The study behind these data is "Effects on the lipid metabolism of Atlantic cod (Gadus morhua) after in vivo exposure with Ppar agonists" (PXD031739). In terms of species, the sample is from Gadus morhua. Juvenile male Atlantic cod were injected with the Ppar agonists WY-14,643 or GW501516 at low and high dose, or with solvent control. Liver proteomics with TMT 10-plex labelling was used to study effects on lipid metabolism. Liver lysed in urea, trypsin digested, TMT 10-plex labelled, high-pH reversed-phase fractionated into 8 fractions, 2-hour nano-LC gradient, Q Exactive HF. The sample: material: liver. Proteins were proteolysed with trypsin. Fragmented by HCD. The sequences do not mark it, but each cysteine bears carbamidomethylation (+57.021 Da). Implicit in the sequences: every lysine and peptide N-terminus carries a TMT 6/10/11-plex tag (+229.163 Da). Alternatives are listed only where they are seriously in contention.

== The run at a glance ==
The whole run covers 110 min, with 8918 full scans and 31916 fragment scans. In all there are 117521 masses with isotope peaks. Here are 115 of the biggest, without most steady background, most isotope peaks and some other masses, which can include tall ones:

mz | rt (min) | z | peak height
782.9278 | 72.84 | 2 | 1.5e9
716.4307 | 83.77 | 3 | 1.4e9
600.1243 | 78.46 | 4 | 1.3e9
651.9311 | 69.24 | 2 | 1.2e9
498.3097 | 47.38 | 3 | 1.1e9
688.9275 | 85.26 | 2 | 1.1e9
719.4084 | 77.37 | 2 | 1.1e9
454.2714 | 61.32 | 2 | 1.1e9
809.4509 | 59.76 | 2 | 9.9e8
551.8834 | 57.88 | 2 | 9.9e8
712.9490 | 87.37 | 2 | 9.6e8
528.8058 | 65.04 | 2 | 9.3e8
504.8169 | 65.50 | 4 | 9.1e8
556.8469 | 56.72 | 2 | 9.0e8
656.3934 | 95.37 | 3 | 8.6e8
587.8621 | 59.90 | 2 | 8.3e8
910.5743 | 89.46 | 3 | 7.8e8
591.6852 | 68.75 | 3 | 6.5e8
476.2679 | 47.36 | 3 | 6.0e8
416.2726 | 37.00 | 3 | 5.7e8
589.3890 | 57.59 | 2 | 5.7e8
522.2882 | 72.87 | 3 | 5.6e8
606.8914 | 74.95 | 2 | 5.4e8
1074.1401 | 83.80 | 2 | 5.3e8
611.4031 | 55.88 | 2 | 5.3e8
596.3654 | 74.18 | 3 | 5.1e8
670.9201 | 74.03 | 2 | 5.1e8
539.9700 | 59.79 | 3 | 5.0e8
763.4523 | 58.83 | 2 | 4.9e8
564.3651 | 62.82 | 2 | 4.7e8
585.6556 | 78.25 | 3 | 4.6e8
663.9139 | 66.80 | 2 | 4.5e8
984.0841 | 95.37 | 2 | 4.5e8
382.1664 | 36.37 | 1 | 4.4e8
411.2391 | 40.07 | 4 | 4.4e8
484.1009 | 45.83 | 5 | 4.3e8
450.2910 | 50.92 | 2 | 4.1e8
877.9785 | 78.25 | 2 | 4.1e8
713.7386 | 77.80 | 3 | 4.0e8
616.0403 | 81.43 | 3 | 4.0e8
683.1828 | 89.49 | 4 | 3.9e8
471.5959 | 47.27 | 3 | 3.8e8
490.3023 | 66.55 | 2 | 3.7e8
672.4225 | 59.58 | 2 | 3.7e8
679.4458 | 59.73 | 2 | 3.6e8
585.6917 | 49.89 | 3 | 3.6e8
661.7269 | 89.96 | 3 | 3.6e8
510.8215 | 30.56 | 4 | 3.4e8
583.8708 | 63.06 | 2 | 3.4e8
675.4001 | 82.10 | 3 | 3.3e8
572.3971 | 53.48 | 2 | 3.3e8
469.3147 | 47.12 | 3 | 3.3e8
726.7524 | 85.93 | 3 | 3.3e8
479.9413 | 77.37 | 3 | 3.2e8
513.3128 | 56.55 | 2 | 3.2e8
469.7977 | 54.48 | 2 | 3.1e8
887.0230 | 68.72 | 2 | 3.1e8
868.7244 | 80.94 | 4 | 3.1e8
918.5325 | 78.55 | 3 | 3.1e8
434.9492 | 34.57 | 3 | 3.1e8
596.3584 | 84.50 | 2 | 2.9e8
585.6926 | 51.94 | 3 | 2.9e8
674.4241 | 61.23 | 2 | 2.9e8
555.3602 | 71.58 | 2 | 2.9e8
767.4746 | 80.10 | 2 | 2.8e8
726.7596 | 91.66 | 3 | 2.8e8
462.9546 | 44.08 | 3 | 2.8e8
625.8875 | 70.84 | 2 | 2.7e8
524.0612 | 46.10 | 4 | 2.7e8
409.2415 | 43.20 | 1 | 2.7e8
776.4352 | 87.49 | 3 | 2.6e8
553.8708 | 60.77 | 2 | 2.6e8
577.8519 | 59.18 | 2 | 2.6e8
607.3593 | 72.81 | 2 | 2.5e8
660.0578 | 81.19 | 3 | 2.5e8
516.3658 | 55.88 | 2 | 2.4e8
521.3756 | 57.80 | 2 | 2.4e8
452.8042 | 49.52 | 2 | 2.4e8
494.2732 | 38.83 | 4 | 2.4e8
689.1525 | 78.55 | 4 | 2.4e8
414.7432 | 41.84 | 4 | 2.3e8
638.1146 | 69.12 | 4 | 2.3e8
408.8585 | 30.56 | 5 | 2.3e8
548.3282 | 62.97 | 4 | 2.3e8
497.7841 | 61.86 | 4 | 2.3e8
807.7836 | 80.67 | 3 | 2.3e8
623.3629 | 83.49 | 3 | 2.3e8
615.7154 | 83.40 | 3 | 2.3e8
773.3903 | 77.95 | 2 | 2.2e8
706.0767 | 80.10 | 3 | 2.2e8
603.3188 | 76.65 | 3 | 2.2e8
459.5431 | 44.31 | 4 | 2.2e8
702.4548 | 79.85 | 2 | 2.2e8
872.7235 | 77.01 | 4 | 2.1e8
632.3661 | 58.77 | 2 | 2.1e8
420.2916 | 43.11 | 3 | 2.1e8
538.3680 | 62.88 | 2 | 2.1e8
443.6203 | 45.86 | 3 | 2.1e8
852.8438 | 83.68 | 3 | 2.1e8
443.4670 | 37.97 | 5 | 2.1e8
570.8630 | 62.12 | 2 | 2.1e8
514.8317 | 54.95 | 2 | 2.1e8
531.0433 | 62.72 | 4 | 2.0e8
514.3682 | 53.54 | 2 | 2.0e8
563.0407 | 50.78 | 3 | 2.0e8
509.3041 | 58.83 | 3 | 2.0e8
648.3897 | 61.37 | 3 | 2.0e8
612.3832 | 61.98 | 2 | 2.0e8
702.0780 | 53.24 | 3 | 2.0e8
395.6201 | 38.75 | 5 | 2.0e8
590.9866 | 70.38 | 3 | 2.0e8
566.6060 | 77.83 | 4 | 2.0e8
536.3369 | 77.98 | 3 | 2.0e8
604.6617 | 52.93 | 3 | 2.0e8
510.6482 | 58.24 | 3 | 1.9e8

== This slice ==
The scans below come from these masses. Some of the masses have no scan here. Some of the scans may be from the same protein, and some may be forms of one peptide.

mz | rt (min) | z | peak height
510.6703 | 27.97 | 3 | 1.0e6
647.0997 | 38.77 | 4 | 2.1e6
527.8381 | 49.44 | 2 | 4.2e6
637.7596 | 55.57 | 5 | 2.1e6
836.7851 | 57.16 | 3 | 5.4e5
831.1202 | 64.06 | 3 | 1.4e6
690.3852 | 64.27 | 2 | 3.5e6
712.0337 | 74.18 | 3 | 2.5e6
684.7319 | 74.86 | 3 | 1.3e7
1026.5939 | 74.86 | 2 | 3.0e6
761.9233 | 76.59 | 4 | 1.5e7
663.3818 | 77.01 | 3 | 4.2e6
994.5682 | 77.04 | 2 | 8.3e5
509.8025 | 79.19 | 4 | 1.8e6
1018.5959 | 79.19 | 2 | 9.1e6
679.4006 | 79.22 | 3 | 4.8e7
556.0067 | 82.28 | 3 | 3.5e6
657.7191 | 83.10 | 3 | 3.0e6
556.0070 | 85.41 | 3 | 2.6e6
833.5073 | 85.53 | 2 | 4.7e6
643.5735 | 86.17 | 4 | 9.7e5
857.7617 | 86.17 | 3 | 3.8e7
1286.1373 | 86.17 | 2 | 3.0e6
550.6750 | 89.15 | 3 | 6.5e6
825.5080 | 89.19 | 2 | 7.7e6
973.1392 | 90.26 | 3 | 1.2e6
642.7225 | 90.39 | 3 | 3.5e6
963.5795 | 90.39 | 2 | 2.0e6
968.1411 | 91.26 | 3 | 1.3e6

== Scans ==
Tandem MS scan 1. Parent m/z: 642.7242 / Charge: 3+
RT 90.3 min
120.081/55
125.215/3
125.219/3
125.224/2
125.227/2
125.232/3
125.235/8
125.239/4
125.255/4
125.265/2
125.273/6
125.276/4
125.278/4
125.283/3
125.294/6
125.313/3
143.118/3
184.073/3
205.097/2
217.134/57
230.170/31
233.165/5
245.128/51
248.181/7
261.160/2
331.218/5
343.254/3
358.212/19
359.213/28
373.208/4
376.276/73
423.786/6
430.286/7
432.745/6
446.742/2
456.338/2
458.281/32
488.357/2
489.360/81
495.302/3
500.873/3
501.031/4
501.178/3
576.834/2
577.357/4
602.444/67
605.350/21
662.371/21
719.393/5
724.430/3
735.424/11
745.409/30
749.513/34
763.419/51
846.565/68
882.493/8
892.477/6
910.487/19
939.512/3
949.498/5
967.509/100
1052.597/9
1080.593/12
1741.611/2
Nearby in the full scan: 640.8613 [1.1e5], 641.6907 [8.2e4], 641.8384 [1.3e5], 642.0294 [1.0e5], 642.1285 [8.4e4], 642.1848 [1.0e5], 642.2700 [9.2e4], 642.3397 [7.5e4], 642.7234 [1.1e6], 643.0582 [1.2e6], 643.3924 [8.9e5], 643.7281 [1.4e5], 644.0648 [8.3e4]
Ion assignments:
mz,ion
376.276,y1 +K
489.360,y2 +L
602.444,y3 +L
749.513,y4 +F
846.565,y5 +P
423.786,y5(2+)
359.213,b1 +E
458.281,b2 +V
605.350,b3 +F
662.371,b4 +G
763.419,b5 +T
910.487,b6 +F
967.509,b7 +G
1080.593,b8 +I
745.409,b5-H2O
892.477,b6-H2O
949.498,b7-H2O
331.218,a1
430.286,a2
577.357,a3
735.424,a5
882.493,a6
939.512,a7
1052.597,a8
205.097,FG internal
217.134,PF-CO internal
233.165,FL-CO internal
245.128,PF internal
261.160,FL internal
358.212,IPF internal
120.081,immonium F
230.170,cleaved tag
First choice: EVFGTFGIPFLLK
How sure: 99%
From: Ubiquitin carboxyl-terminal hydrolase 7 (A0A8C5BD17)

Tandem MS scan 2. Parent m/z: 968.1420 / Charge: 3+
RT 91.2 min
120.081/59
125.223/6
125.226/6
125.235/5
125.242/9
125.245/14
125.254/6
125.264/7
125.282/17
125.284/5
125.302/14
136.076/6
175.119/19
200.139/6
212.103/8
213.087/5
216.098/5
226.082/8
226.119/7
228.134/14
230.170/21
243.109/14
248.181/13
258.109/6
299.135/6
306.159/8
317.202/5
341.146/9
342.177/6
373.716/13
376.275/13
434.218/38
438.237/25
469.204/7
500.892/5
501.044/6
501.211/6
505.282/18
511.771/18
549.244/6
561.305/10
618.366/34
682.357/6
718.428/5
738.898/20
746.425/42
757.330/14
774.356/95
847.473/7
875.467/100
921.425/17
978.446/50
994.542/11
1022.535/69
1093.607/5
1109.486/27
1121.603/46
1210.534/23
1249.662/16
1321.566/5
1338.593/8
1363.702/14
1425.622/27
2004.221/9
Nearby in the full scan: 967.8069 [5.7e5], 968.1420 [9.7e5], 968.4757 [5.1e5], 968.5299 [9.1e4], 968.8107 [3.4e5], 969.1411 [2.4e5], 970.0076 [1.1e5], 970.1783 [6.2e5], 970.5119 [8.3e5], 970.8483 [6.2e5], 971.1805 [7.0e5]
Ion assignments:
mz,ion
175.119,y1 +R
306.159,y2 +M
434.218,y3 +Q
549.244,y4 +D
774.356,y6 +PQ
921.425,y7 +F
978.446,y8 +G
1109.486,y9 +M
1210.534,y10 +T
1338.593,y11 +Q
1425.622,y12 +S
317.202,b1 +S
505.282,b3 +ST
618.366,b4 +L
746.425,b5 +Q
875.467,b6 +E
1022.535,b7 +F
1121.603,b8 +V
1249.662,b9 +Q
1363.702,b10 +N
757.330,y6-NH3
1321.566,y11-NH3
718.428,a5
847.473,a6
994.542,a7
1093.607,a8
200.139,VQ-CO internal
216.098,SQ internal
226.119,PQ internal
228.134,VQ internal
243.109,QN internal
258.109,QE internal
341.146,PQD internal
342.177,VQN internal
469.204,PQDQ internal
120.081,immonium F
230.170,cleaved tag
First choice: SSTLQEFVQNLSQTMGFPQDQMR selected as M+1
How sure: 99%
From: Ubiquitin carboxyl-terminal hydrolase 7 (A0A8C5BD17)

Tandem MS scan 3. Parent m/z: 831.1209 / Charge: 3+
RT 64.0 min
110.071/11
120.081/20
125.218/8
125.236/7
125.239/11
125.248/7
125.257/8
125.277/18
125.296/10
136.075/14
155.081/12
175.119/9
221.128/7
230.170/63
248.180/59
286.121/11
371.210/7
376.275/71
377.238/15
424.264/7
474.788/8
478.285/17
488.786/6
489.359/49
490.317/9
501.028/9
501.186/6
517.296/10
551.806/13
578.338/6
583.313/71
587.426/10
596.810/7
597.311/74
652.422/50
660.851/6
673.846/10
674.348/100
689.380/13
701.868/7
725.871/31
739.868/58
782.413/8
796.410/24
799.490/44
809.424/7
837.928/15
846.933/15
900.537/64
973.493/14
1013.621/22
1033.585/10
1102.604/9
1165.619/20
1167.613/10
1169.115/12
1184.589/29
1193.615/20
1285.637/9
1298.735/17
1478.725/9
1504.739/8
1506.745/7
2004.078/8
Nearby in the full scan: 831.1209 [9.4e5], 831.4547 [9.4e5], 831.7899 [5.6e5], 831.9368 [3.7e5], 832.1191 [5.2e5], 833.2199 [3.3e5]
Ion assignments:
mz,ion
376.275,y1 +K
489.359,y2 +I
652.422,y3 +Y
799.490,y4 +F
900.537,y5 +T
1013.621,y6 +I
1298.735,y9 +PGM
587.426,b1 +K
488.786,b4(2+) +QCT
1033.585,b5 +G
517.296,b5(2+)
1193.615,b6 +C
597.311,b6(2+)
674.348,b8(2+) +PG
1478.725,b9 +M
739.868,b9(2+)
796.410,b10(2+) +I
846.933,b11(2+) +T
837.928,b11-H2O(2+)
1165.619,a6
155.081,PG internal
286.121,PGM internal
120.081,immonium F
136.075,immonium Y
230.170,cleaved tag
First choice: KQCTGCPGMITFYIK
How sure: 99%
From: Cystathionine gamma-lyase (CTH, A0A8C5CJY6)

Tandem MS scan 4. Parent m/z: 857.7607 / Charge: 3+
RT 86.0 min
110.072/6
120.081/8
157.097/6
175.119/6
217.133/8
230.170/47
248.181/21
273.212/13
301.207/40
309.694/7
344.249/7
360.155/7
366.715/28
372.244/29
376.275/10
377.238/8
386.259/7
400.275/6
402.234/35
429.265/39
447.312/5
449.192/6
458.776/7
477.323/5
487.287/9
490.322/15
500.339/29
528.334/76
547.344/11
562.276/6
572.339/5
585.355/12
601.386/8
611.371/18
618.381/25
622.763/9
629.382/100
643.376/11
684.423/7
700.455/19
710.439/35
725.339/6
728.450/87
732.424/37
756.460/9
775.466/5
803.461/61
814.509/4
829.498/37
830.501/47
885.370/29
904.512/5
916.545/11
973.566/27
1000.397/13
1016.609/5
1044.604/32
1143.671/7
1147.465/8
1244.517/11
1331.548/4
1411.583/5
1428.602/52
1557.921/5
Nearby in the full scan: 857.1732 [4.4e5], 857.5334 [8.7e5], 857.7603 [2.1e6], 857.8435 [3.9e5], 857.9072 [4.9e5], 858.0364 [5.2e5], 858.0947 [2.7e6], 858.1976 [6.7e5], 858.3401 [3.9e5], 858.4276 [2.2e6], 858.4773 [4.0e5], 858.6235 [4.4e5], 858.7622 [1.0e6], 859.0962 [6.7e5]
Ion assignments:
mz,ion
175.119,y1 +R
449.192,y3 +CN
562.276,y4 +L
725.339,y5 +Y
885.370,y6 +C
1000.397,y7 +D
1147.465,y8 +F
1244.517,y9 +P
622.763,y9(2+)
1331.548,y10 +S
1428.602,y11 +P
377.238,b1 +F
490.322,b2 +L
618.381,b3 +Q
732.424,b4 +N
803.461,b5 +A
916.545,b6 +L
973.566,b7 +G
1044.604,b8 +A
1143.671,b9 +V
1411.583,y11-NH3
775.466,a5
1016.609,a8
360.155,PFD internal
120.081,immonium F
230.170,cleaved tag
First choice: FLQNALGAVPSPFDCYLCNR
How sure: 99%
From: Cystathionine gamma-lyase (CTH, A0A8C5CJY6)

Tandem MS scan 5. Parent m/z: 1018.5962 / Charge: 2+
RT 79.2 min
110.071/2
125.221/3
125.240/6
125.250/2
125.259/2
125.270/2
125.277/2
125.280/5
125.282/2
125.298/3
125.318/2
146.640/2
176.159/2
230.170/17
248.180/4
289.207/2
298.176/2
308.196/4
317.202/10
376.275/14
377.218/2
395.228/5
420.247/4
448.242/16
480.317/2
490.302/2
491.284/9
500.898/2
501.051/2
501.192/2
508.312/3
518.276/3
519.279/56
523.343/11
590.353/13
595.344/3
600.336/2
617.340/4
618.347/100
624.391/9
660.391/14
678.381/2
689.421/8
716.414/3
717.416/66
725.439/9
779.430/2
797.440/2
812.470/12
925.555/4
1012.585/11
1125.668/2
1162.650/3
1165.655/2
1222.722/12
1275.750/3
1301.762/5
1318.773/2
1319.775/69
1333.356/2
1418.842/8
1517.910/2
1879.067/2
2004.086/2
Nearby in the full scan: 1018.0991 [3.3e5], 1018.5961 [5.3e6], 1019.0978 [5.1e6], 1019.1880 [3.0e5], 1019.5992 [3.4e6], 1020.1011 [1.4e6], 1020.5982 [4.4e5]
Ion assignments:
mz,ion
376.275,y1 +K
523.343,y2 +F
624.391,y3 +T
725.439,y4 +T
812.470,y5 +S
925.555,y6 +L
1012.585,y7 +S
1125.668,y8 +I
1222.722,y9 +P
1319.775,y10 +P
660.391,y10(2+)
1418.842,y11 +V
1517.910,y12 +V
317.202,b1 +S
448.242,b2 +M
519.279,b3 +A
618.347,b4 +V
717.416,b5 +V
1301.762,y10-H2O
600.336,b4-H2O
289.207,a1
420.247,a2
491.284,a3
590.353,a4
689.421,a5
298.176,PIS internal
308.196,PPI internal
395.228,PPIS internal
508.312,PPISL internal
595.344,PPISLS internal
230.170,cleaved tag
First choice: SMAVVPPISLSTTFK
How sure: 99%
From: Cystathionine gamma-lyase (CTH, A0A8C5CJY6)

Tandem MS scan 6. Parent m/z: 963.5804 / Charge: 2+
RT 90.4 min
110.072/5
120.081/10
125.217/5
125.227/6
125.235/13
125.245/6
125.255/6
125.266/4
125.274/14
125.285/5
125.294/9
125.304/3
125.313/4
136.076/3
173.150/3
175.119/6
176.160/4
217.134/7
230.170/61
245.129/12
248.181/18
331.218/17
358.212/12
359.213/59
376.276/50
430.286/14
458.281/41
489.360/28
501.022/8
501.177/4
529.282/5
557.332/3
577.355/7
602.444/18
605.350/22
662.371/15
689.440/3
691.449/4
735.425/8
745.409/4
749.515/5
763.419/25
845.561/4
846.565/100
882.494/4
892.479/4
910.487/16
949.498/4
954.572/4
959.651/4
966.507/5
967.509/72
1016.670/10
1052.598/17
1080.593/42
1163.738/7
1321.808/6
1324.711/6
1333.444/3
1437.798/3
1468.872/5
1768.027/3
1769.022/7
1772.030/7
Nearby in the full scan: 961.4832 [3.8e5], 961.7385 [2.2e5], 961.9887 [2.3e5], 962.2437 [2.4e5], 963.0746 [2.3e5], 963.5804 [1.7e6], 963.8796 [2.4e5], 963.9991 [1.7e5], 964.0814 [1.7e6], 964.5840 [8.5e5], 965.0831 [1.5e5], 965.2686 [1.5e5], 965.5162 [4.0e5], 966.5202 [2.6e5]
The same neutral mass as scan 1, at another charge and at about the same time. Recurring here: scan 1's b6, b7, b8, y1, y2, y3, y4 and y5.
Ion assignments:
mz,ion
376.276,y1 +K
489.360,y2 +L
602.444,y3 +L
749.515,y4 +F
846.565,y5 +P
959.651,y6 +I
1016.670,y7 +G
1163.738,y8 +F
1321.808,y10 +GT
1468.872,y11 +F
359.213,b1 +E
458.281,b2 +V
605.350,b3 +F
662.371,b4 +G
763.419,b5 +T
910.487,b6 +F
967.509,b7 +G
1080.593,b8 +I
1324.711,b10 +PF
1437.798,b11 +L
745.409,b5-H2O
892.479,b6-H2O
949.498,b7-H2O
331.218,a1
430.286,a2
577.355,a3
735.425,a5
882.494,a6
1052.598,a8
954.572,parent-H2O(2+)
217.134,PF-CO internal
245.129,PF internal
358.212,IPF internal
120.081,immonium F
230.170,cleaved tag
First choice: EVFGTFGIPFLLK
How sure: 99%
From: Ubiquitin carboxyl-terminal hydrolase 7 (A0A8C5BD17)

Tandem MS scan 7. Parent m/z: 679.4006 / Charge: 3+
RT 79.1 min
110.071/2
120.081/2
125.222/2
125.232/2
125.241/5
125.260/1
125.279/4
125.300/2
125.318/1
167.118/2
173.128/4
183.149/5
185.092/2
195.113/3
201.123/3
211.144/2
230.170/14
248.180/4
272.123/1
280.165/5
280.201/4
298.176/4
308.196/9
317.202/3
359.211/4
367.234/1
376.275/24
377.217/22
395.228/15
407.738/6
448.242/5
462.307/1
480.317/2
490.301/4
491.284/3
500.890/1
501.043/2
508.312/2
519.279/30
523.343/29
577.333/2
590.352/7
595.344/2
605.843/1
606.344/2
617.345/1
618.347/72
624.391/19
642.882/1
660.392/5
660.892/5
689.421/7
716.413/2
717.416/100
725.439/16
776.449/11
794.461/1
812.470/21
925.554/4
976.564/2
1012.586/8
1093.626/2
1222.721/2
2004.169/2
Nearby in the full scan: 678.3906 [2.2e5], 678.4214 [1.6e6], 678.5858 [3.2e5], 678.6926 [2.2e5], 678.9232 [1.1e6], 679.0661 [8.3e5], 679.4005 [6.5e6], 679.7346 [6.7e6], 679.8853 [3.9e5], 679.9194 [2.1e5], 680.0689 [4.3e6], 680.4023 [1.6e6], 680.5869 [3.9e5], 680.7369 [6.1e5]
Same neutral mass as scan 5, in a different charge state and at about the same time. Recurring here: that scan's y2, y3, y4, y5, y6, y7, y9 and y10(2+).
Ion assignments:
mz,ion
376.275,y1 +K
523.343,y2 +F
624.391,y3 +T
725.439,y4 +T
812.470,y5 +S
925.554,y6 +L
1012.586,y7 +S
1222.721,y9 +PI
660.392,y10(2+) +P
317.202,b1 +S
448.242,b2 +M
519.279,b3 +A
618.347,b4 +V
717.416,b5 +V
794.461,y5-H2O
1093.626,b9-H2O
491.284,a3
590.352,a4
689.421,a5
167.118,PP-CO internal
173.128,IS-CO internal
183.149,PI-CO internal
195.113,PP internal
201.123,IS internal
211.144,PI internal
280.165,PIS-H2O internal
298.176,PIS internal
308.196,PPI internal
367.234,AVVP internal
395.228,PPIS internal
508.312,PPISL internal
595.344,PPISLS internal
120.081,immonium F
230.170,cleaved tag
660.892,y10(2+) 13C
First choice: SMAVVPPISLSTTFK
How sure: 99%
From: Cystathionine gamma-lyase (CTH, A0A8C5CJY6)

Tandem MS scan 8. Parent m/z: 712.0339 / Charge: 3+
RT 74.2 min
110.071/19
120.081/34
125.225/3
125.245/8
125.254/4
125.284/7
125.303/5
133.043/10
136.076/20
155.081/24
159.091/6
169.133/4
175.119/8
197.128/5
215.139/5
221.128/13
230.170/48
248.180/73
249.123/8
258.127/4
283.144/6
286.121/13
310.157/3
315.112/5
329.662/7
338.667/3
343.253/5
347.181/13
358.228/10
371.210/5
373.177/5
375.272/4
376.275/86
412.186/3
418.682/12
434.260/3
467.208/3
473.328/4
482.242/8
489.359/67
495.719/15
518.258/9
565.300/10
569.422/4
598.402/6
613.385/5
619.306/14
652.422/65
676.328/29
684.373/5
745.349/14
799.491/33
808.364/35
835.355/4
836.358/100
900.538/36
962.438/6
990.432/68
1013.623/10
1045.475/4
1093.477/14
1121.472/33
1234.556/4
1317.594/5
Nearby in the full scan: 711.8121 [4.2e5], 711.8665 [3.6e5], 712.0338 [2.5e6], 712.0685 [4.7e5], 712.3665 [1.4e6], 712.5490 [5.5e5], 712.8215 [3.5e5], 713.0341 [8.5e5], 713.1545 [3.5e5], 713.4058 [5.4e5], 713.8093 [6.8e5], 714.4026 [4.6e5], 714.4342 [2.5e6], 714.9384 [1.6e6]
Compared with scan 3, this peptide measures about 357.26 Da lighter. The peaks in common include that scan's y1, y2, y3, y4, y5 and y6. Moved by the same mass: that scan's b5 to 676.328 (b4 here), b6 to 836.358 (b5 here), b9 to 1121.472 (b8 here).
Ion assignments:
mz,ion
376.275,y1 +K
489.359,y2 +I
652.422,y3 +Y
799.491,y4 +F
900.538,y5 +T
1013.623,y6 +I
358.228,b1 +Q
518.258,b2 +C
619.306,b3 +T
676.328,b4 +G
836.358,b5 +C
990.432,b7 +PG
1121.472,b8 +M
1234.556,b9 +I
1317.594,b10-H2O
808.364,a5
962.438,a7
1093.477,a8
155.081,PG internal
197.128,IT-H2O internal
215.139,IT internal
221.128,TF-CO internal
249.123,TF internal
286.121,PGM internal
315.112,GCP internal
412.186,TFY internal
120.081,immonium F
133.043,immonium C(cam)
136.076,immonium Y
230.170,cleaved tag
First choice: QCTGCPGMITFYIK
How sure: 99%
From: Cystathionine gamma-lyase (CTH, A0A8C5CJY6)

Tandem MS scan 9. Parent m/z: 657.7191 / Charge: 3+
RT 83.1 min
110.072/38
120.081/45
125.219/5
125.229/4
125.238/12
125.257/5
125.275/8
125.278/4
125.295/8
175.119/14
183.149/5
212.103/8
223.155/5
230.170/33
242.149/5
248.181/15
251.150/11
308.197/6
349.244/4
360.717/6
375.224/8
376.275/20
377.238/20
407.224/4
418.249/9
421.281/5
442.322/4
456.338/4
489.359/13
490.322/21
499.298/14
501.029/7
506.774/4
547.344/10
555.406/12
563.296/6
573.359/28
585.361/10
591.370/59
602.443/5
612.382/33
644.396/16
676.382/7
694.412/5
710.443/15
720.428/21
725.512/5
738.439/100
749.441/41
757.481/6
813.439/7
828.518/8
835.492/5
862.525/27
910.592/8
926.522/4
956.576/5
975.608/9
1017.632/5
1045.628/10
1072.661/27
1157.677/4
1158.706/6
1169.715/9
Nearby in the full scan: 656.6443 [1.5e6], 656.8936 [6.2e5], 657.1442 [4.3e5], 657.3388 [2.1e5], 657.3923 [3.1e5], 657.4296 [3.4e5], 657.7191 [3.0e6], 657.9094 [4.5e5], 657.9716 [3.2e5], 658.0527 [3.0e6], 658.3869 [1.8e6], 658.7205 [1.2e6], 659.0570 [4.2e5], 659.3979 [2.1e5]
Ion assignments:
mz,ion
175.119,y1 +R
563.296,y4 +QLM[Oxidation]
676.382,y5 +L
813.439,y6 +H
407.224,y6(2+)
926.522,y7 +L
377.238,b1 +F
490.322,b2 +L
591.370,b3 +T
738.439,b4 +F
835.492,b5 +P
1045.628,b7 +PI
1158.706,b8 +L
499.298,y4-CH4SO
612.382,y5-CH4SO
749.441,y6-CH4SO
375.224,y6-CH4SO(2+)
862.525,y7-CH4SO
975.608,y8-CH4SO
1072.661,y9-CH4SO
1169.715,y10-CH4SO
573.359,b3-H2O
720.428,b4-H2O
349.244,a1
710.443,a4
1017.632,a7
223.155,LH-CO internal
242.149,LQ internal
251.150,LH internal
308.197,PPI internal
421.281,PPIL internal
110.072,immonium H
120.081,immonium F
230.170,cleaved tag
First choice: FLTFPPILHLQLM[Oxidation]R
How sure: 99%
From: Ubiquitin carboxyl-terminal hydrolase 7 (A0A8C5BD17)

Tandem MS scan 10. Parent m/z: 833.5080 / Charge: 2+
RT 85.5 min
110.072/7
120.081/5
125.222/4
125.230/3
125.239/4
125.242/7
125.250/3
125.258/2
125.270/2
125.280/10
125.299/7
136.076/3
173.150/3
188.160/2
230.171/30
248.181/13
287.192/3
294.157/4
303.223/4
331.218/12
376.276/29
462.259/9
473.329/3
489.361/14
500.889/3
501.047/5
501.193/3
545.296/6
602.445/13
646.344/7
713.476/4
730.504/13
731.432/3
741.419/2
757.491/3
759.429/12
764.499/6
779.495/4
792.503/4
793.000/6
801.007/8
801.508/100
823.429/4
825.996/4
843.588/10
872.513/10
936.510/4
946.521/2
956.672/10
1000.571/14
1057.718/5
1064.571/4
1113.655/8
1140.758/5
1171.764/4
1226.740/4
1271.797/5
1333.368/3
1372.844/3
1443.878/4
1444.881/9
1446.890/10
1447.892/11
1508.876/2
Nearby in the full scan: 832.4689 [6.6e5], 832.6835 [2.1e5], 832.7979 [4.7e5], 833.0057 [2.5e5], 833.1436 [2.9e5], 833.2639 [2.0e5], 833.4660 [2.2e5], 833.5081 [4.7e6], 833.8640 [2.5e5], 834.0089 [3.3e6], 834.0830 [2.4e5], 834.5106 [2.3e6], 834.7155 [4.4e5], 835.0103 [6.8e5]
Ion assignments:
mz,ion
376.276,y1 +K
489.361,y2 +L
602.445,y3 +L
730.504,y4 +Q
843.588,y5 +L
956.672,y6 +L
1057.718,y7 +T
331.218,b1 +T
462.259,b2 +M
823.429,b5 +M[Oxidation]TL
936.510,b6 +L
1064.571,b7 +Q
713.476,y4-NH3
1140.758,y8-CH4SO
1271.797,y9-CH4SO
545.296,b3-CH4SO
646.344,b4-CH4SO
759.429,b5-CH4SO
872.513,b6-CH4SO
1000.571,b7-CH4SO
1113.655,b8-CH4SO
1226.740,b9-CH4SO
303.223,a1
801.508,parent-CH4SO(2+)
230.171,cleaved tag
First choice: TMM[Oxidation]TLLQLLK
How sure: 98%
From: Hypoxanthine phosphoribosyltransferase (HPRT1, A0A8C5AZS6)

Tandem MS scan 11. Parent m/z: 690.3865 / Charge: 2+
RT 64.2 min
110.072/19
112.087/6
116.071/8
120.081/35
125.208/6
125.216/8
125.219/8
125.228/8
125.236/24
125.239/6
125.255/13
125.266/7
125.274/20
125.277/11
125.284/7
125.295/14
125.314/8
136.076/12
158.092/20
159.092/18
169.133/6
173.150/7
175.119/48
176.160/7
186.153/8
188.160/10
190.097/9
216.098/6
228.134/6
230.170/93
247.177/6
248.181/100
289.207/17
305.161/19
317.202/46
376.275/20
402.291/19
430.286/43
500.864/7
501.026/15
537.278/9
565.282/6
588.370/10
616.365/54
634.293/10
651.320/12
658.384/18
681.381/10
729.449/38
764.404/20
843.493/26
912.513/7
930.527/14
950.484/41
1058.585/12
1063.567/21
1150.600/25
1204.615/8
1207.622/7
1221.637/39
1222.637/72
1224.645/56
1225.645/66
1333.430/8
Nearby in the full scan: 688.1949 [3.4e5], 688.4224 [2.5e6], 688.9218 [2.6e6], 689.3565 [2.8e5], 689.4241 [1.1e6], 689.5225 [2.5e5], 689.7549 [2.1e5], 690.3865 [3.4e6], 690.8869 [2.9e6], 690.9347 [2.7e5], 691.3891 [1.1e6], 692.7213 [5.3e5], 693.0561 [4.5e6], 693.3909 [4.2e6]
Ion assignments:
mz,ion
175.119,y1 +R
537.278,y4 +SQF
651.320,y5 +N
764.404,y6 +L
950.484,y7 +W
1063.567,y8 +I
317.202,b1 +S
430.286,b2 +I
616.365,b3 +W
729.449,b4 +L
843.493,b5 +N
930.527,b6 +S
1058.585,b7 +Q
158.092,y1-NH3
305.161,y2-NH3
634.293,y5-NH3
912.513,b6-H2O
289.207,a1
402.291,a2
588.370,a3
681.381,parent-H2O(2+)
216.098,SQ internal
228.134,LN internal
112.087,immonium R-NH3
120.081,immonium F
159.092,immonium W
230.170,cleaved tag
First choice: SIWLNSQFR
How sure: 99%
From: Ubiquitin carboxyl-terminal hydrolase 7 (A0A8C5BD17)

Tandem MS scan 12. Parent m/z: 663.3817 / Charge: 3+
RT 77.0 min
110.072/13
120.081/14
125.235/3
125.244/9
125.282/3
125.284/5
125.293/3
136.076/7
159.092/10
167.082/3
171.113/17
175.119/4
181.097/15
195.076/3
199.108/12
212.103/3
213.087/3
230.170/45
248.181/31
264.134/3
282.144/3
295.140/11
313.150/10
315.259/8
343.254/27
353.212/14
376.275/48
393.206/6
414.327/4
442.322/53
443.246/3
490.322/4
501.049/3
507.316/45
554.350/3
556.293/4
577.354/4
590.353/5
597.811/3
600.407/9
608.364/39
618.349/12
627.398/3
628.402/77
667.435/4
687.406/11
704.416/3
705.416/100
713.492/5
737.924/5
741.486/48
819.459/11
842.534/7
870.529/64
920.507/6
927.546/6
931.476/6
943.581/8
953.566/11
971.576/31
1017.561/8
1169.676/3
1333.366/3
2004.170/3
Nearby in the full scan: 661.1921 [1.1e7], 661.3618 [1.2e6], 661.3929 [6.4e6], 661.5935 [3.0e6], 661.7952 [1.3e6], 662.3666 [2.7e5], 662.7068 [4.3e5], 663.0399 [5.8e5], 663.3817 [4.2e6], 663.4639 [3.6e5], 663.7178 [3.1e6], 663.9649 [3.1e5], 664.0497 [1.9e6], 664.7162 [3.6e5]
Ion assignments:
mz,ion
376.275,y1 +K
507.316,y2 +M
608.364,y3 +T
705.416,y4 +P
353.212,y4(2+)
819.459,y5 +N
920.507,y6 +T
1017.561,y7 +P
343.254,b1 +L
442.322,b2 +V
628.402,b3 +W
741.486,b4 +I
870.529,b5 +E
971.576,b6 +T
1169.676,b8 +PT
590.353,y3-H2O
687.406,y4-H2O
953.566,b6-H2O
315.259,a1
414.327,a2
600.407,a3
713.492,a4
842.534,a5
943.581,a6
171.113,TP-CO internal
181.097,TP-H2O internal
199.108,TP internal
212.103,NP internal
295.140,PTN-H2O internal
313.150,PTN internal
159.092,immonium W
230.170,cleaved tag
First choice: LVWIETPTNPTMK
How sure: 99%
From: Cystathionine gamma-lyase (CTH, A0A8C5CJY6)

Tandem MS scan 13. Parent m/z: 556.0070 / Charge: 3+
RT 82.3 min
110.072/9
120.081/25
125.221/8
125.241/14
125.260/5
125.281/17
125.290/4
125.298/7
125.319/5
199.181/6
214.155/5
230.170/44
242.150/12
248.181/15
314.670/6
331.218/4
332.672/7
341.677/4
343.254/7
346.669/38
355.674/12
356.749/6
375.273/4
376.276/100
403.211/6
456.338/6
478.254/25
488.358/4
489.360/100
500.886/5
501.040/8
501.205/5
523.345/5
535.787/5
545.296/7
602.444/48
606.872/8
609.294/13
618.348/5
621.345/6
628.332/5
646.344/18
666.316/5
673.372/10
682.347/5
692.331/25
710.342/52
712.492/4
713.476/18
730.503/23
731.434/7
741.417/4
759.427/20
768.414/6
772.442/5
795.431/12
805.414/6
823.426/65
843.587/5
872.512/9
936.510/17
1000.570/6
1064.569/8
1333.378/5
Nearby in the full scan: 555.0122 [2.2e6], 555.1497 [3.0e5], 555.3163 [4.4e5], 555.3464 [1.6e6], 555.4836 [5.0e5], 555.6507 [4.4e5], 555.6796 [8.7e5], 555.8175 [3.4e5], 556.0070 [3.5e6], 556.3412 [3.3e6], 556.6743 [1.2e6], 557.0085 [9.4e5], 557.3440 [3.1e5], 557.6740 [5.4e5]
The same neutral mass as scan 10, in a different charge state, but 3 min earlier. A modification may sit on another residue here, which would move the fragments between the two sites. Shared peaks include scan 10's b5, b6, b7, y1, y2, y3, y4 and y5.
Ion assignments:
mz,ion
376.276,y1 +K
489.360,y2 +L
602.444,y3 +L
730.503,y4 +Q
843.587,y5 +L
331.218,b1 +T
478.254,b2 +M[Oxidation]
609.294,b3 +M
710.342,b4 +T
823.426,b5 +L
936.510,b6 +L
1064.569,b7 +Q
712.492,y4-H2O
713.476,y4-NH3
545.296,b3-CH4SO
646.344,b4-CH4SO
692.331,b4-H2O
759.427,b5-CH4SO
805.414,b5-H2O
872.512,b6-CH4SO
1000.570,b7-CH4SO
682.347,a4
795.431,a5
214.155,LQ-CO internal
242.150,LQ internal
230.170,cleaved tag
First choice: TM[Oxidation]MTLLQLLK
How sure: 98%
From: Hypoxanthine phosphoribosyltransferase (HPRT1, A0A8C5AZS6)

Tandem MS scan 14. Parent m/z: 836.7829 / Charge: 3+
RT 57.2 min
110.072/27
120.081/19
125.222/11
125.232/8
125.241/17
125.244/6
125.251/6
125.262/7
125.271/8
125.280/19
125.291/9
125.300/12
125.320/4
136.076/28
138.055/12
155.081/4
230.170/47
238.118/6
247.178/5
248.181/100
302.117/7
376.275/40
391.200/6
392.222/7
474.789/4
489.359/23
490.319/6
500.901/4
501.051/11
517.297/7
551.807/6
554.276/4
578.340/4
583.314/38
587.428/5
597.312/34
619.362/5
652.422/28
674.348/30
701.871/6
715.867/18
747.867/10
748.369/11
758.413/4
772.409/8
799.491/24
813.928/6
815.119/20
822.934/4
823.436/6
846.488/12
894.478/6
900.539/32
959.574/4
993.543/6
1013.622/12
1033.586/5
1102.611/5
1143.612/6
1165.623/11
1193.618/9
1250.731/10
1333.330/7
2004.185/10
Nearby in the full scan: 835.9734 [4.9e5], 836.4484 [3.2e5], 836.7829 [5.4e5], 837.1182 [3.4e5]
Ion assignments:
mz,ion
376.275,y1 +K
489.359,y2 +I
652.422,y3 +Y
799.491,y4 +F
900.539,y5 +T
1013.622,y6 +I
587.428,b1 +K
1033.586,b5
517.297,b5(2+)
1193.618,b6 +C
597.312,b6(2+)
674.348,b8(2+) +PG
747.867,b9(2+) +M[Oxidation]
1250.731,y9-CH4SO
1165.623,a6
815.119,parent-CH4SO(3+)
302.117,PGM[Oxidation] internal
120.081,immonium F
136.076,immonium Y
230.170,cleaved tag
748.369,b9(2+) 13C
First choice: KQCTGCPGM[Oxidation]ITFYIK selected as M+1
How sure: 98%
From: Cystathionine gamma-lyase (CTH, A0A8C5CJY6)

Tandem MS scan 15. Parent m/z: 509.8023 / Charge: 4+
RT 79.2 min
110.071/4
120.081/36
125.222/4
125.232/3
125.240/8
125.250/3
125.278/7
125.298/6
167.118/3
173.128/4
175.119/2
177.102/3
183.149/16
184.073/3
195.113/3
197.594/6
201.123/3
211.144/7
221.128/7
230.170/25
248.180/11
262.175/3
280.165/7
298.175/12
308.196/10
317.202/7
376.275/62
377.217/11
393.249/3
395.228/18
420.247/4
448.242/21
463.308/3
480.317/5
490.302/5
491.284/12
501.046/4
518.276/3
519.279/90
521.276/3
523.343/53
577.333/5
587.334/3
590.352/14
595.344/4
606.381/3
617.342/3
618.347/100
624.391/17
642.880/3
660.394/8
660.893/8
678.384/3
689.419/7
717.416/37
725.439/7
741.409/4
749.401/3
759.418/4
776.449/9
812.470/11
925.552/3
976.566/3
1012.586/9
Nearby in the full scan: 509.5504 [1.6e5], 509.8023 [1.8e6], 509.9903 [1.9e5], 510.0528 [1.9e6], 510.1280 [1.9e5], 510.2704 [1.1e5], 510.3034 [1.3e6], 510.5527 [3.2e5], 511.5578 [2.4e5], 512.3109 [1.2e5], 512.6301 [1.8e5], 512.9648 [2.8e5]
The same neutral mass as scan 7, in a different charge state and at about the same time. Recurring here: that scan's y1, y2, y3, y4, y5, y6, y7 and y10(2+).
Ion assignments:
mz,ion
376.275,y1 +K
523.343,y2 +F
262.175,y2(2+)
624.391,y3 +T
725.439,y4 +T
812.470,y5 +S
925.552,y6 +L
1012.586,y7 +S
660.394,y10(2+) +PPI
317.202,b1 +S
448.242,b2 +M
519.279,b3 +A
618.347,b4 +V
717.416,b5 +V
606.381,y3-H2O
420.247,a2
491.284,a3
590.352,a4
689.419,a5
167.118,PP-CO internal
173.128,IS-CO internal
183.149,PI-CO internal
195.113,PP internal
201.123,IS internal
211.144,PI internal
280.165,PIS-H2O internal
298.175,PIS internal
308.196,PPI internal
393.249,VVPP internal
395.228,PPIS internal
595.344,PPISLS internal
120.081,immonium F
230.170,cleaved tag
660.893,y10(2+) 13C
First choice: SMAVVPPISLSTTFK
How sure: 99%
From: Cystathionine gamma-lyase (CTH, A0A8C5CJY6)

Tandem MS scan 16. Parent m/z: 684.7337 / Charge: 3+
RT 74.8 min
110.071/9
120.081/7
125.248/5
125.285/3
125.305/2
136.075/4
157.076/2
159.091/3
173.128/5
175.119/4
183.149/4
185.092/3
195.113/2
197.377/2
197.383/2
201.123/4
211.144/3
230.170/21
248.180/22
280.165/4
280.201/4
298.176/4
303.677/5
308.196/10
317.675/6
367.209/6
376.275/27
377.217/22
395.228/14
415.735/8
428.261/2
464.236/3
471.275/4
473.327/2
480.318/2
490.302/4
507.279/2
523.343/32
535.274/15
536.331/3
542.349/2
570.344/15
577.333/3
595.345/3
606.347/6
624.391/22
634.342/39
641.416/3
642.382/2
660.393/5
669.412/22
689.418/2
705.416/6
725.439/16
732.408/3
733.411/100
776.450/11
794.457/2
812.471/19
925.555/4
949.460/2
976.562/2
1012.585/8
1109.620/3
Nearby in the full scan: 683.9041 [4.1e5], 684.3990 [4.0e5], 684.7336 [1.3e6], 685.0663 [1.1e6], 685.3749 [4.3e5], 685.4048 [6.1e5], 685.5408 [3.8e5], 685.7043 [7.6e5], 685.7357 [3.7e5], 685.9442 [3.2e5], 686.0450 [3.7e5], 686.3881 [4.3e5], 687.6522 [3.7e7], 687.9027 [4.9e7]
Compared with scan 15, this peptide measures about 16.00 Da heavier. Recurring here: that scan's y1, y2, y3, y4, y5, y6, y7 and y10(2+). Shifted by that mass: scan 15's b2 to 464.236, b3 to 535.274, b4 to 634.342, b5 to 733.411.
Ion assignments:
mz,ion
376.275,y1 +K
523.343,y2 +F
624.391,y3 +T
725.439,y4 +T
812.471,y5 +S
925.555,y6 +L
1012.585,y7 +S
660.393,y10(2+) +PPI
464.236,b2 +SM[Oxidation]
535.274,b3 +A
634.342,b4 +V
733.411,b5 +V
794.457,y5-H2O
471.275,b3-CH4SO
570.344,b4-CH4SO
669.412,b5-CH4SO
1109.620,b9-H2O
507.279,a3
606.347,a4
705.416,a5
173.128,IS-CO internal
183.149,PI-CO internal
195.113,PP internal
201.123,IS internal
211.144,PI internal
280.165,PIS-H2O internal
298.176,PIS internal
308.196,PPI internal
395.228,PPIS internal
595.345,PPISLS internal
120.081,immonium F
230.170,cleaved tag
First choice: SM[Oxidation]AVVPPISLSTTFK
How sure: 99%
From: Cystathionine gamma-lyase (CTH, A0A8C5CJY6)

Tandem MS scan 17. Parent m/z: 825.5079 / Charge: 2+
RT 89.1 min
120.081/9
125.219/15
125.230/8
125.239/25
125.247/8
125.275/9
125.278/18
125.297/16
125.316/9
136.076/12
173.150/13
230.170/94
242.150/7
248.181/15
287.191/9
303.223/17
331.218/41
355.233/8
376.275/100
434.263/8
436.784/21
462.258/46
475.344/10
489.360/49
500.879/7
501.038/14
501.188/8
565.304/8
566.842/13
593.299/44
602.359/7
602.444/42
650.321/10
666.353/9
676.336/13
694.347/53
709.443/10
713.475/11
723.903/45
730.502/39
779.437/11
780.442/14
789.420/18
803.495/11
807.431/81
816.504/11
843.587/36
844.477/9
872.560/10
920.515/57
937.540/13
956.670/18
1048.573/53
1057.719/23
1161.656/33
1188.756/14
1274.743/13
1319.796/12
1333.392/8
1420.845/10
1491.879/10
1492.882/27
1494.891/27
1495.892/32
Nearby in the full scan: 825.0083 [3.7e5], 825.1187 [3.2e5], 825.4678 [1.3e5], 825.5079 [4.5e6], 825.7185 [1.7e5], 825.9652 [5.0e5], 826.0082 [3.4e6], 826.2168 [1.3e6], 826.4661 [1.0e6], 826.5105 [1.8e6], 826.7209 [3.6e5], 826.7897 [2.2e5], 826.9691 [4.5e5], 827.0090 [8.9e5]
Relative to scan 13, the neutral mass is about 16.00 Da lighter. Shared peaks include scan 13's b1, y1, y2, y3, y4 and y5. Moved by the same mass: that scan's b2 to 462.258, b3 to 593.299, b4 to 694.347, b5 to 807.431, b6 to 920.515.
Ion assignments:
mz,ion
376.275,y1 +K
489.360,y2 +L
602.444,y3 +L
730.502,y4 +Q
843.587,y5 +L
956.670,y6 +L
1057.719,y7 +T
1188.756,y8 +M
1319.796,y9 +M
331.218,b1 +T
462.258,b2 +M
593.299,b3 +M
694.347,b4 +T
807.431,b5 +L
920.515,b6 +L
1048.573,b7 +Q
1161.656,b8 +L
1274.743,b9 +L
713.475,y4-NH3
676.336,b4-H2O
789.420,b5-H2O
303.223,a1
434.263,a2
565.304,a3
666.353,a4
779.437,a5
816.504,parent-H2O(2+)
242.150,LQ internal
355.233,LLQ internal
230.170,cleaved tag
First choice: TMMTLLQLLK
How sure: 99%
From: Hypoxanthine phosphoribosyltransferase (HPRT1, A0A8C5AZS6)

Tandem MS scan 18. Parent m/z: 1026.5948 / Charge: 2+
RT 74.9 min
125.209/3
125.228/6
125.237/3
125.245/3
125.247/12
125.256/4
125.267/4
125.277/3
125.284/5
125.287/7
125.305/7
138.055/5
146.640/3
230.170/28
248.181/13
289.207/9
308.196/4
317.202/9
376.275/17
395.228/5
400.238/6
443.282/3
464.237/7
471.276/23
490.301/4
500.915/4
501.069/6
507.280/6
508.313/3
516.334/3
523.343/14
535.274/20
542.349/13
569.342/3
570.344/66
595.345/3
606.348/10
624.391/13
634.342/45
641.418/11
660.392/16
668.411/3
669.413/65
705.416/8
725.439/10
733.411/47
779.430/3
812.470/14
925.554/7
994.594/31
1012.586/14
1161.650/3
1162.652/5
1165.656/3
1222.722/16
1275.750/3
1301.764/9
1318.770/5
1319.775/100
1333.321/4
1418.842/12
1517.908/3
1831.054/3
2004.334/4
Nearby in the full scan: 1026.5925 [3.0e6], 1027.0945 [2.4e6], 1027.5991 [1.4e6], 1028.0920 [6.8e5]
The same neutral mass as scan 16, at another charge and at about the same time. Recurring here: that scan's y1, y2, y3, y4, y5, y6, y7 and y10(2+).
Ion assignments:
mz,ion
376.275,y1 +K
523.343,y2 +F
624.391,y3 +T
725.439,y4 +T
812.470,y5 +S
925.554,y6 +L
1012.586,y7 +S
1222.722,y9 +PI
1319.775,y10 +P
660.392,y10(2+)
1418.842,y11 +V
1517.908,y12 +V
317.202,b1 +S
464.237,b2 +M[Oxidation]
535.274,b3 +A
634.342,b4 +V
733.411,b5 +V
1301.764,y10-H2O
400.238,b2-CH4SO
471.276,b3-CH4SO
570.344,b4-CH4SO
669.413,b5-CH4SO
289.207,a1
507.280,a3
606.348,a4
705.416,a5
994.594,parent-CH4SO(2+)
308.196,PPI internal
395.228,PPIS internal
508.313,PPISL internal
595.345,PPISLS internal
230.170,cleaved tag
First choice: SM[Oxidation]AVVPPISLSTTFK
How sure: 99%
From: Cystathionine gamma-lyase (CTH, A0A8C5CJY6)

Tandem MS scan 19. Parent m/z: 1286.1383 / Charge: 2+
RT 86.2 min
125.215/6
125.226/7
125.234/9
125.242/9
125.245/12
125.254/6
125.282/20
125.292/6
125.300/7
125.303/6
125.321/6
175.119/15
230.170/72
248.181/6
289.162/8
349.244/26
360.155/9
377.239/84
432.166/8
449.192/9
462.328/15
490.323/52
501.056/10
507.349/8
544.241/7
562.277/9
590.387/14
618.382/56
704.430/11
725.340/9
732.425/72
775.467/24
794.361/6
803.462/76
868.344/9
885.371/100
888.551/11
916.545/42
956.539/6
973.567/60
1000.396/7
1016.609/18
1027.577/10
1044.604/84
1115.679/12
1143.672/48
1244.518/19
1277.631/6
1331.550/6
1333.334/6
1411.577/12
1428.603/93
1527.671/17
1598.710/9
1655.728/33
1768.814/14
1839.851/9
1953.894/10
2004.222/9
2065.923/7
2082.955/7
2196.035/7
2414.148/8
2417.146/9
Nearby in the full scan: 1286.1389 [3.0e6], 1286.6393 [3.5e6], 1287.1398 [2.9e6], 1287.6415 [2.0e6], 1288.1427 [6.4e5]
The same neutral mass as scan 4, at another charge and at about the same time. Shared peaks include scan 4's y3, y4, y5, y6, y7, y9, y10 and y11.
Ion assignments:
mz,ion
175.119,y1 +R
289.162,y2 +N
449.192,y3 +C
562.277,y4 +L
725.340,y5 +Y
885.371,y6 +C
1000.396,y7 +D
1244.518,y9 +PF
1331.550,y10 +S
1428.603,y11 +P
1527.671,y12 +V
1598.710,y13 +A
1655.728,y14 +G
1768.814,y15 +L
1839.851,y16 +A
1953.894,y17 +N
377.239,b1 +F
490.323,b2 +L
618.382,b3 +Q
732.425,b4 +N
803.462,b5 +A
916.545,b6 +L
973.567,b7 +G
1044.604,b8 +A
1143.672,b9 +V
432.166,y3-NH3
868.344,y6-NH3
1411.577,y11-NH3
956.539,b7-NH3
1027.577,b8-NH3
349.244,a1
462.328,a2
590.387,a3
704.430,a4
775.467,a5
888.551,a6
1016.609,a8
1115.679,a9
1277.631,parent-NH3(2+)
360.155,PFD internal
544.241,PSPFD internal
230.170,cleaved tag
First choice: FLQNALGAVPSPFDCYLCNR
How sure: 99%
From: Cystathionine gamma-lyase (CTH, A0A8C5CJY6)

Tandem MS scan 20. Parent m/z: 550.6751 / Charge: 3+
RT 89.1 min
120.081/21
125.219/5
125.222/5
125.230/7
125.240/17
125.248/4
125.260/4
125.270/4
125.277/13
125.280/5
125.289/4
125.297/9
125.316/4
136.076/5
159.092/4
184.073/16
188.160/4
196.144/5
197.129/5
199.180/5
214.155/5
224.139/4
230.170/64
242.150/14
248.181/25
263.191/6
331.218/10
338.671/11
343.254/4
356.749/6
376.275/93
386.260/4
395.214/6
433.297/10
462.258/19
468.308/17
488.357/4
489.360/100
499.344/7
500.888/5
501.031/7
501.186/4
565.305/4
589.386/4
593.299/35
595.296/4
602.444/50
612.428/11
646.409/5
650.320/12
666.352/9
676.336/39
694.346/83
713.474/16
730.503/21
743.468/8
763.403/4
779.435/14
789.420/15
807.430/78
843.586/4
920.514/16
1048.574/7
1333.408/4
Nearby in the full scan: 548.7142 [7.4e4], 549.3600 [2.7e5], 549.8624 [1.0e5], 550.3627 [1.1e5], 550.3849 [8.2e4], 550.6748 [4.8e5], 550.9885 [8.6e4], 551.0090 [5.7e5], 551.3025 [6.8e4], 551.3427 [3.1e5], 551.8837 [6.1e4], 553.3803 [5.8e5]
The same neutral mass as scan 17, in a different charge state and at about the same time. The peaks in common include scan 17's b5, b6, b7, y1, y2, y3, y4 and y5.
Ion assignments:
mz,ion
376.275,y1 +K
489.360,y2 +L
602.444,y3 +L
730.503,y4 +Q
843.586,y5 +L
331.218,b1 +T
462.258,b2 +M
593.299,b3 +M
694.346,b4 +T
807.430,b5 +L
920.514,b6 +L
1048.574,b7 +Q
713.474,y4-NH3
676.336,b4-H2O
789.420,b5-H2O
565.305,a3
666.352,a4
779.435,a5
214.155,LQ-CO internal
242.150,LQ internal
230.170,cleaved tag
First choice: TMMTLLQLLK
How sure: 99%
From: Hypoxanthine phosphoribosyltransferase (HPRT1, A0A8C5AZS6)

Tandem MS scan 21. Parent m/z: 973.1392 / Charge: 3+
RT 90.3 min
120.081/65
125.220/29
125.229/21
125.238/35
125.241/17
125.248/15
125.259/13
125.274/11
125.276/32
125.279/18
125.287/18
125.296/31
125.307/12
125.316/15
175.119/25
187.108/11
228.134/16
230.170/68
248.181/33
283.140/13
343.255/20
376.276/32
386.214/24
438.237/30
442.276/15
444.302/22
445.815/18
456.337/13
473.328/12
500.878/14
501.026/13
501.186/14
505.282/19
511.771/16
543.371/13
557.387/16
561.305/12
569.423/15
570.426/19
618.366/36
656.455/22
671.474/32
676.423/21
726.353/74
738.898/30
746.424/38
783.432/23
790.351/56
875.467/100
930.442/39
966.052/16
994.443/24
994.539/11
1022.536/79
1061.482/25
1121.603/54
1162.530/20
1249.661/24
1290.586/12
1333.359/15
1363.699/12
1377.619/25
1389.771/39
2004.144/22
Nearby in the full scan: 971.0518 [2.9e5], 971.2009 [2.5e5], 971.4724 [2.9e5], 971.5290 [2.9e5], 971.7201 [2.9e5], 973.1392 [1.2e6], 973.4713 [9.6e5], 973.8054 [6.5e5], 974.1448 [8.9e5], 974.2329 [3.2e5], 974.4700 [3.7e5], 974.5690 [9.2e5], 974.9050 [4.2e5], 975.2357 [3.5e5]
Ion assignments:
mz,ion
175.119,y1 +R
790.351,y6
994.443,y8 +GF
505.282,b3 +SST
618.366,b4 +L
746.424,b5 +Q
875.467,b6 +E
1022.536,b7 +F
1121.603,b8 +V
1249.661,b9 +Q
1363.699,b10 +N
386.214,y3-CH4SO
726.353,y6-CH4SO
930.442,y8-CH4SO
1061.482,y9-CH4SO
1162.530,y10-CH4SO
1290.586,y11-CH4SO
1377.619,y12-CH4SO
994.539,a7
120.081,immonium F
230.170,cleaved tag
First choice: SSTLQEFVQNLSQTMGFPQDQM[Oxidation]R
How sure: 99%
From: Ubiquitin carboxyl-terminal hydrolase 7 (A0A8C5BD17)

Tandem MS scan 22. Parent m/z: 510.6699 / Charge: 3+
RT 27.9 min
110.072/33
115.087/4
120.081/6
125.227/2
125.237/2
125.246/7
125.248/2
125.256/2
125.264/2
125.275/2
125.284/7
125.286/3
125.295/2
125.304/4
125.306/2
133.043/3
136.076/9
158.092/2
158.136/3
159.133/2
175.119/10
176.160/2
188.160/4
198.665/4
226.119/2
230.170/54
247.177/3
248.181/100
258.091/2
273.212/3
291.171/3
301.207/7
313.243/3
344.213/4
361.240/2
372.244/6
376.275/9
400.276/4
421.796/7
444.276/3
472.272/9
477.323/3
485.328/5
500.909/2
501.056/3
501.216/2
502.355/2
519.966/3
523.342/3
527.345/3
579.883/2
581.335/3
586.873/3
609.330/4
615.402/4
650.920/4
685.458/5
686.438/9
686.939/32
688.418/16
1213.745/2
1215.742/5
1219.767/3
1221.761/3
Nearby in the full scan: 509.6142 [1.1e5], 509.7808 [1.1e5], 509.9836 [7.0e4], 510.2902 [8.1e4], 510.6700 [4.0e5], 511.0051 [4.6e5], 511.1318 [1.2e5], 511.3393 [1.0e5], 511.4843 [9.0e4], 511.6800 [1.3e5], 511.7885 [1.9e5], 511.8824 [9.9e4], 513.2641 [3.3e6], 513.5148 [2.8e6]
Ion assignments:
mz,ion
376.275,y1 +K
477.323,y2 +T
688.418,y4 +PN
523.342,y5(2+) +K
579.883,y6(2+) +L
615.402,y7(2+) +A
301.207,b1 +A
372.244,b2 +A
485.328,b3 +L
421.796,b4(2+) +K
527.345,b6(2+) +PN
273.212,a1
230.170,cleaved tag
First choice: AALKPNTK
How sure: 90%
From: Cystathionine gamma-lyase (CTH, A0A8C5CJY6)

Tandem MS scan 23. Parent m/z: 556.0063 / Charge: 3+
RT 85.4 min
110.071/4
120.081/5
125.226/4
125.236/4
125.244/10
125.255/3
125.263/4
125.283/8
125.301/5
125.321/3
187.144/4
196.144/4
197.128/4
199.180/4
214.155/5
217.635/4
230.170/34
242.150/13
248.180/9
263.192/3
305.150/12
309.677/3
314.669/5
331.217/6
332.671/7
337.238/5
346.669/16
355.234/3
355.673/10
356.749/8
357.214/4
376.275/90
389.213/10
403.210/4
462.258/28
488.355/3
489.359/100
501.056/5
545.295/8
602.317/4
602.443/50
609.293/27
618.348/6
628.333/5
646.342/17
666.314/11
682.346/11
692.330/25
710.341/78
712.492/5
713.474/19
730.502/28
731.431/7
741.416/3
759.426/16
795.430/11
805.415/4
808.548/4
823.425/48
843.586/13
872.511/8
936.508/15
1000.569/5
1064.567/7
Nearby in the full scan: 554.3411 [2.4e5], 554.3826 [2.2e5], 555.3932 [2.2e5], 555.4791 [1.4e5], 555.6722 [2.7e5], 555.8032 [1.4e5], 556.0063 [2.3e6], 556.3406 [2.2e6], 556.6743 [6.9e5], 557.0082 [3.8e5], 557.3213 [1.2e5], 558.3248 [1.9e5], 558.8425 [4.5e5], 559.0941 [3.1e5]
Same precursor as scan 13, but 3 min later. A modification may sit on another residue here, which would move the fragments between the two sites. The peaks in common include that scan's b5, b6, b7, y1, y2, y3, y4 and y5.
Ion assignments:
mz,ion
376.275,y1 +K
489.359,y2 +L
602.443,y3 +L
730.502,y4 +Q
843.586,y5 +L
331.217,b1 +T
462.258,b2 +M
609.293,b3 +M[Oxidation]
710.341,b4 +T
823.425,b5 +L
936.508,b6 +L
1064.567,b7 +Q
712.492,y4-H2O
713.474,y4-NH3
545.295,b3-CH4SO
646.342,b4-CH4SO
692.330,b4-H2O
759.426,b5-CH4SO
805.415,b5-H2O
872.511,b6-CH4SO
1000.569,b7-CH4SO
682.346,a4
795.430,a5
214.155,LQ-CO internal
242.150,LQ internal
355.234,LLQ internal
230.170,cleaved tag
First choice: TMM[Oxidation]TLLQLLK
How sure: 98%
From: Hypoxanthine phosphoribosyltransferase (HPRT1, A0A8C5AZS6)

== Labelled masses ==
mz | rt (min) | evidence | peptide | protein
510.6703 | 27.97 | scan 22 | AALKPNTK | CTH
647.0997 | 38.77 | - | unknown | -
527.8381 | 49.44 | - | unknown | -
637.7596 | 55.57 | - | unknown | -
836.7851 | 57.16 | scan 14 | KQCTGCPGM[Oxidation]ITFYIK selected as M+1 | CTH
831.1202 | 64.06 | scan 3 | KQCTGCPGMITFYIK | CTH
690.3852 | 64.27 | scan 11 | SIWLNSQFR | Ubiquitin carboxyl-terminal hydrolase 7 (A0A8C5BD17)
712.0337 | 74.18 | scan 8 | QCTGCPGMITFYIK | CTH
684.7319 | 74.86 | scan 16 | SM[Oxidation]AVVPPISLSTTFK | CTH
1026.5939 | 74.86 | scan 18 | SM[Oxidation]AVVPPISLSTTFK | CTH
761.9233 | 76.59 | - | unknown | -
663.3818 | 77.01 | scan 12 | LVWIETPTNPTMK | CTH
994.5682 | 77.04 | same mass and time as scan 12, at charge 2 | LVWIETPTNPTMK | CTH
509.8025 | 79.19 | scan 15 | SMAVVPPISLSTTFK | CTH
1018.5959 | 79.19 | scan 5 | SMAVVPPISLSTTFK | CTH
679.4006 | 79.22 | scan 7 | SMAVVPPISLSTTFK | CTH
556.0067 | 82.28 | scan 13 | TM[Oxidation]MTLLQLLK | HPRT1
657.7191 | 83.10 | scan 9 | FLTFPPILHLQLM[Oxidation]R | Ubiquitin carboxyl-terminal hydrolase 7 (A0A8C5BD17)
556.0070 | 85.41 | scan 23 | TMM[Oxidation]TLLQLLK | HPRT1
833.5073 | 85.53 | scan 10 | TMM[Oxidation]TLLQLLK | HPRT1
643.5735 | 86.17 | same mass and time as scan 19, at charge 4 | FLQNALGAVPSPFDCYLCNR | CTH
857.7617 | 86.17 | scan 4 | FLQNALGAVPSPFDCYLCNR | CTH
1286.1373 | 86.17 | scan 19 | FLQNALGAVPSPFDCYLCNR | CTH
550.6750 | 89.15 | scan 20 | TMMTLLQLLK | HPRT1
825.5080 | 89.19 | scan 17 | TMMTLLQLLK | HPRT1
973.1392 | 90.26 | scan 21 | SSTLQEFVQNLSQTMGFPQDQM[Oxidation]R | Ubiquitin carboxyl-terminal hydrolase 7 (A0A8C5BD17)
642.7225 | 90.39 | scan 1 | EVFGTFGIPFLLK | Ubiquitin carboxyl-terminal hydrolase 7 (A0A8C5BD17)
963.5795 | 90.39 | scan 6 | EVFGTFGIPFLLK | Ubiquitin carboxyl-terminal hydrolase 7 (A0A8C5BD17)
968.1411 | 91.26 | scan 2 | SSTLQEFVQNLSQTMGFPQDQMR selected as M+1 | Ubiquitin carboxyl-terminal hydrolase 7 (A0A8C5BD17)

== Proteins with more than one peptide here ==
- Scans 1, 2, 6, 9, 11 and 21: 4 peptides of Ubiquitin carboxyl-terminal hydrolase 7 (A0A8C5BD17). These scans cover residues 476-489, 687-709, 984-992 and 1086-1098 of its 1190 residues.
- Scans 3, 4, 5, 7, 8, 12, 14, 15, 16, 18, 19 and 22: 6 peptides of Cystathionine gamma-lyase (CTH, A0A8C5CJY6). These scans cover residues 38-52, 149-169, 243-262 and 310-324 of its 439 residues.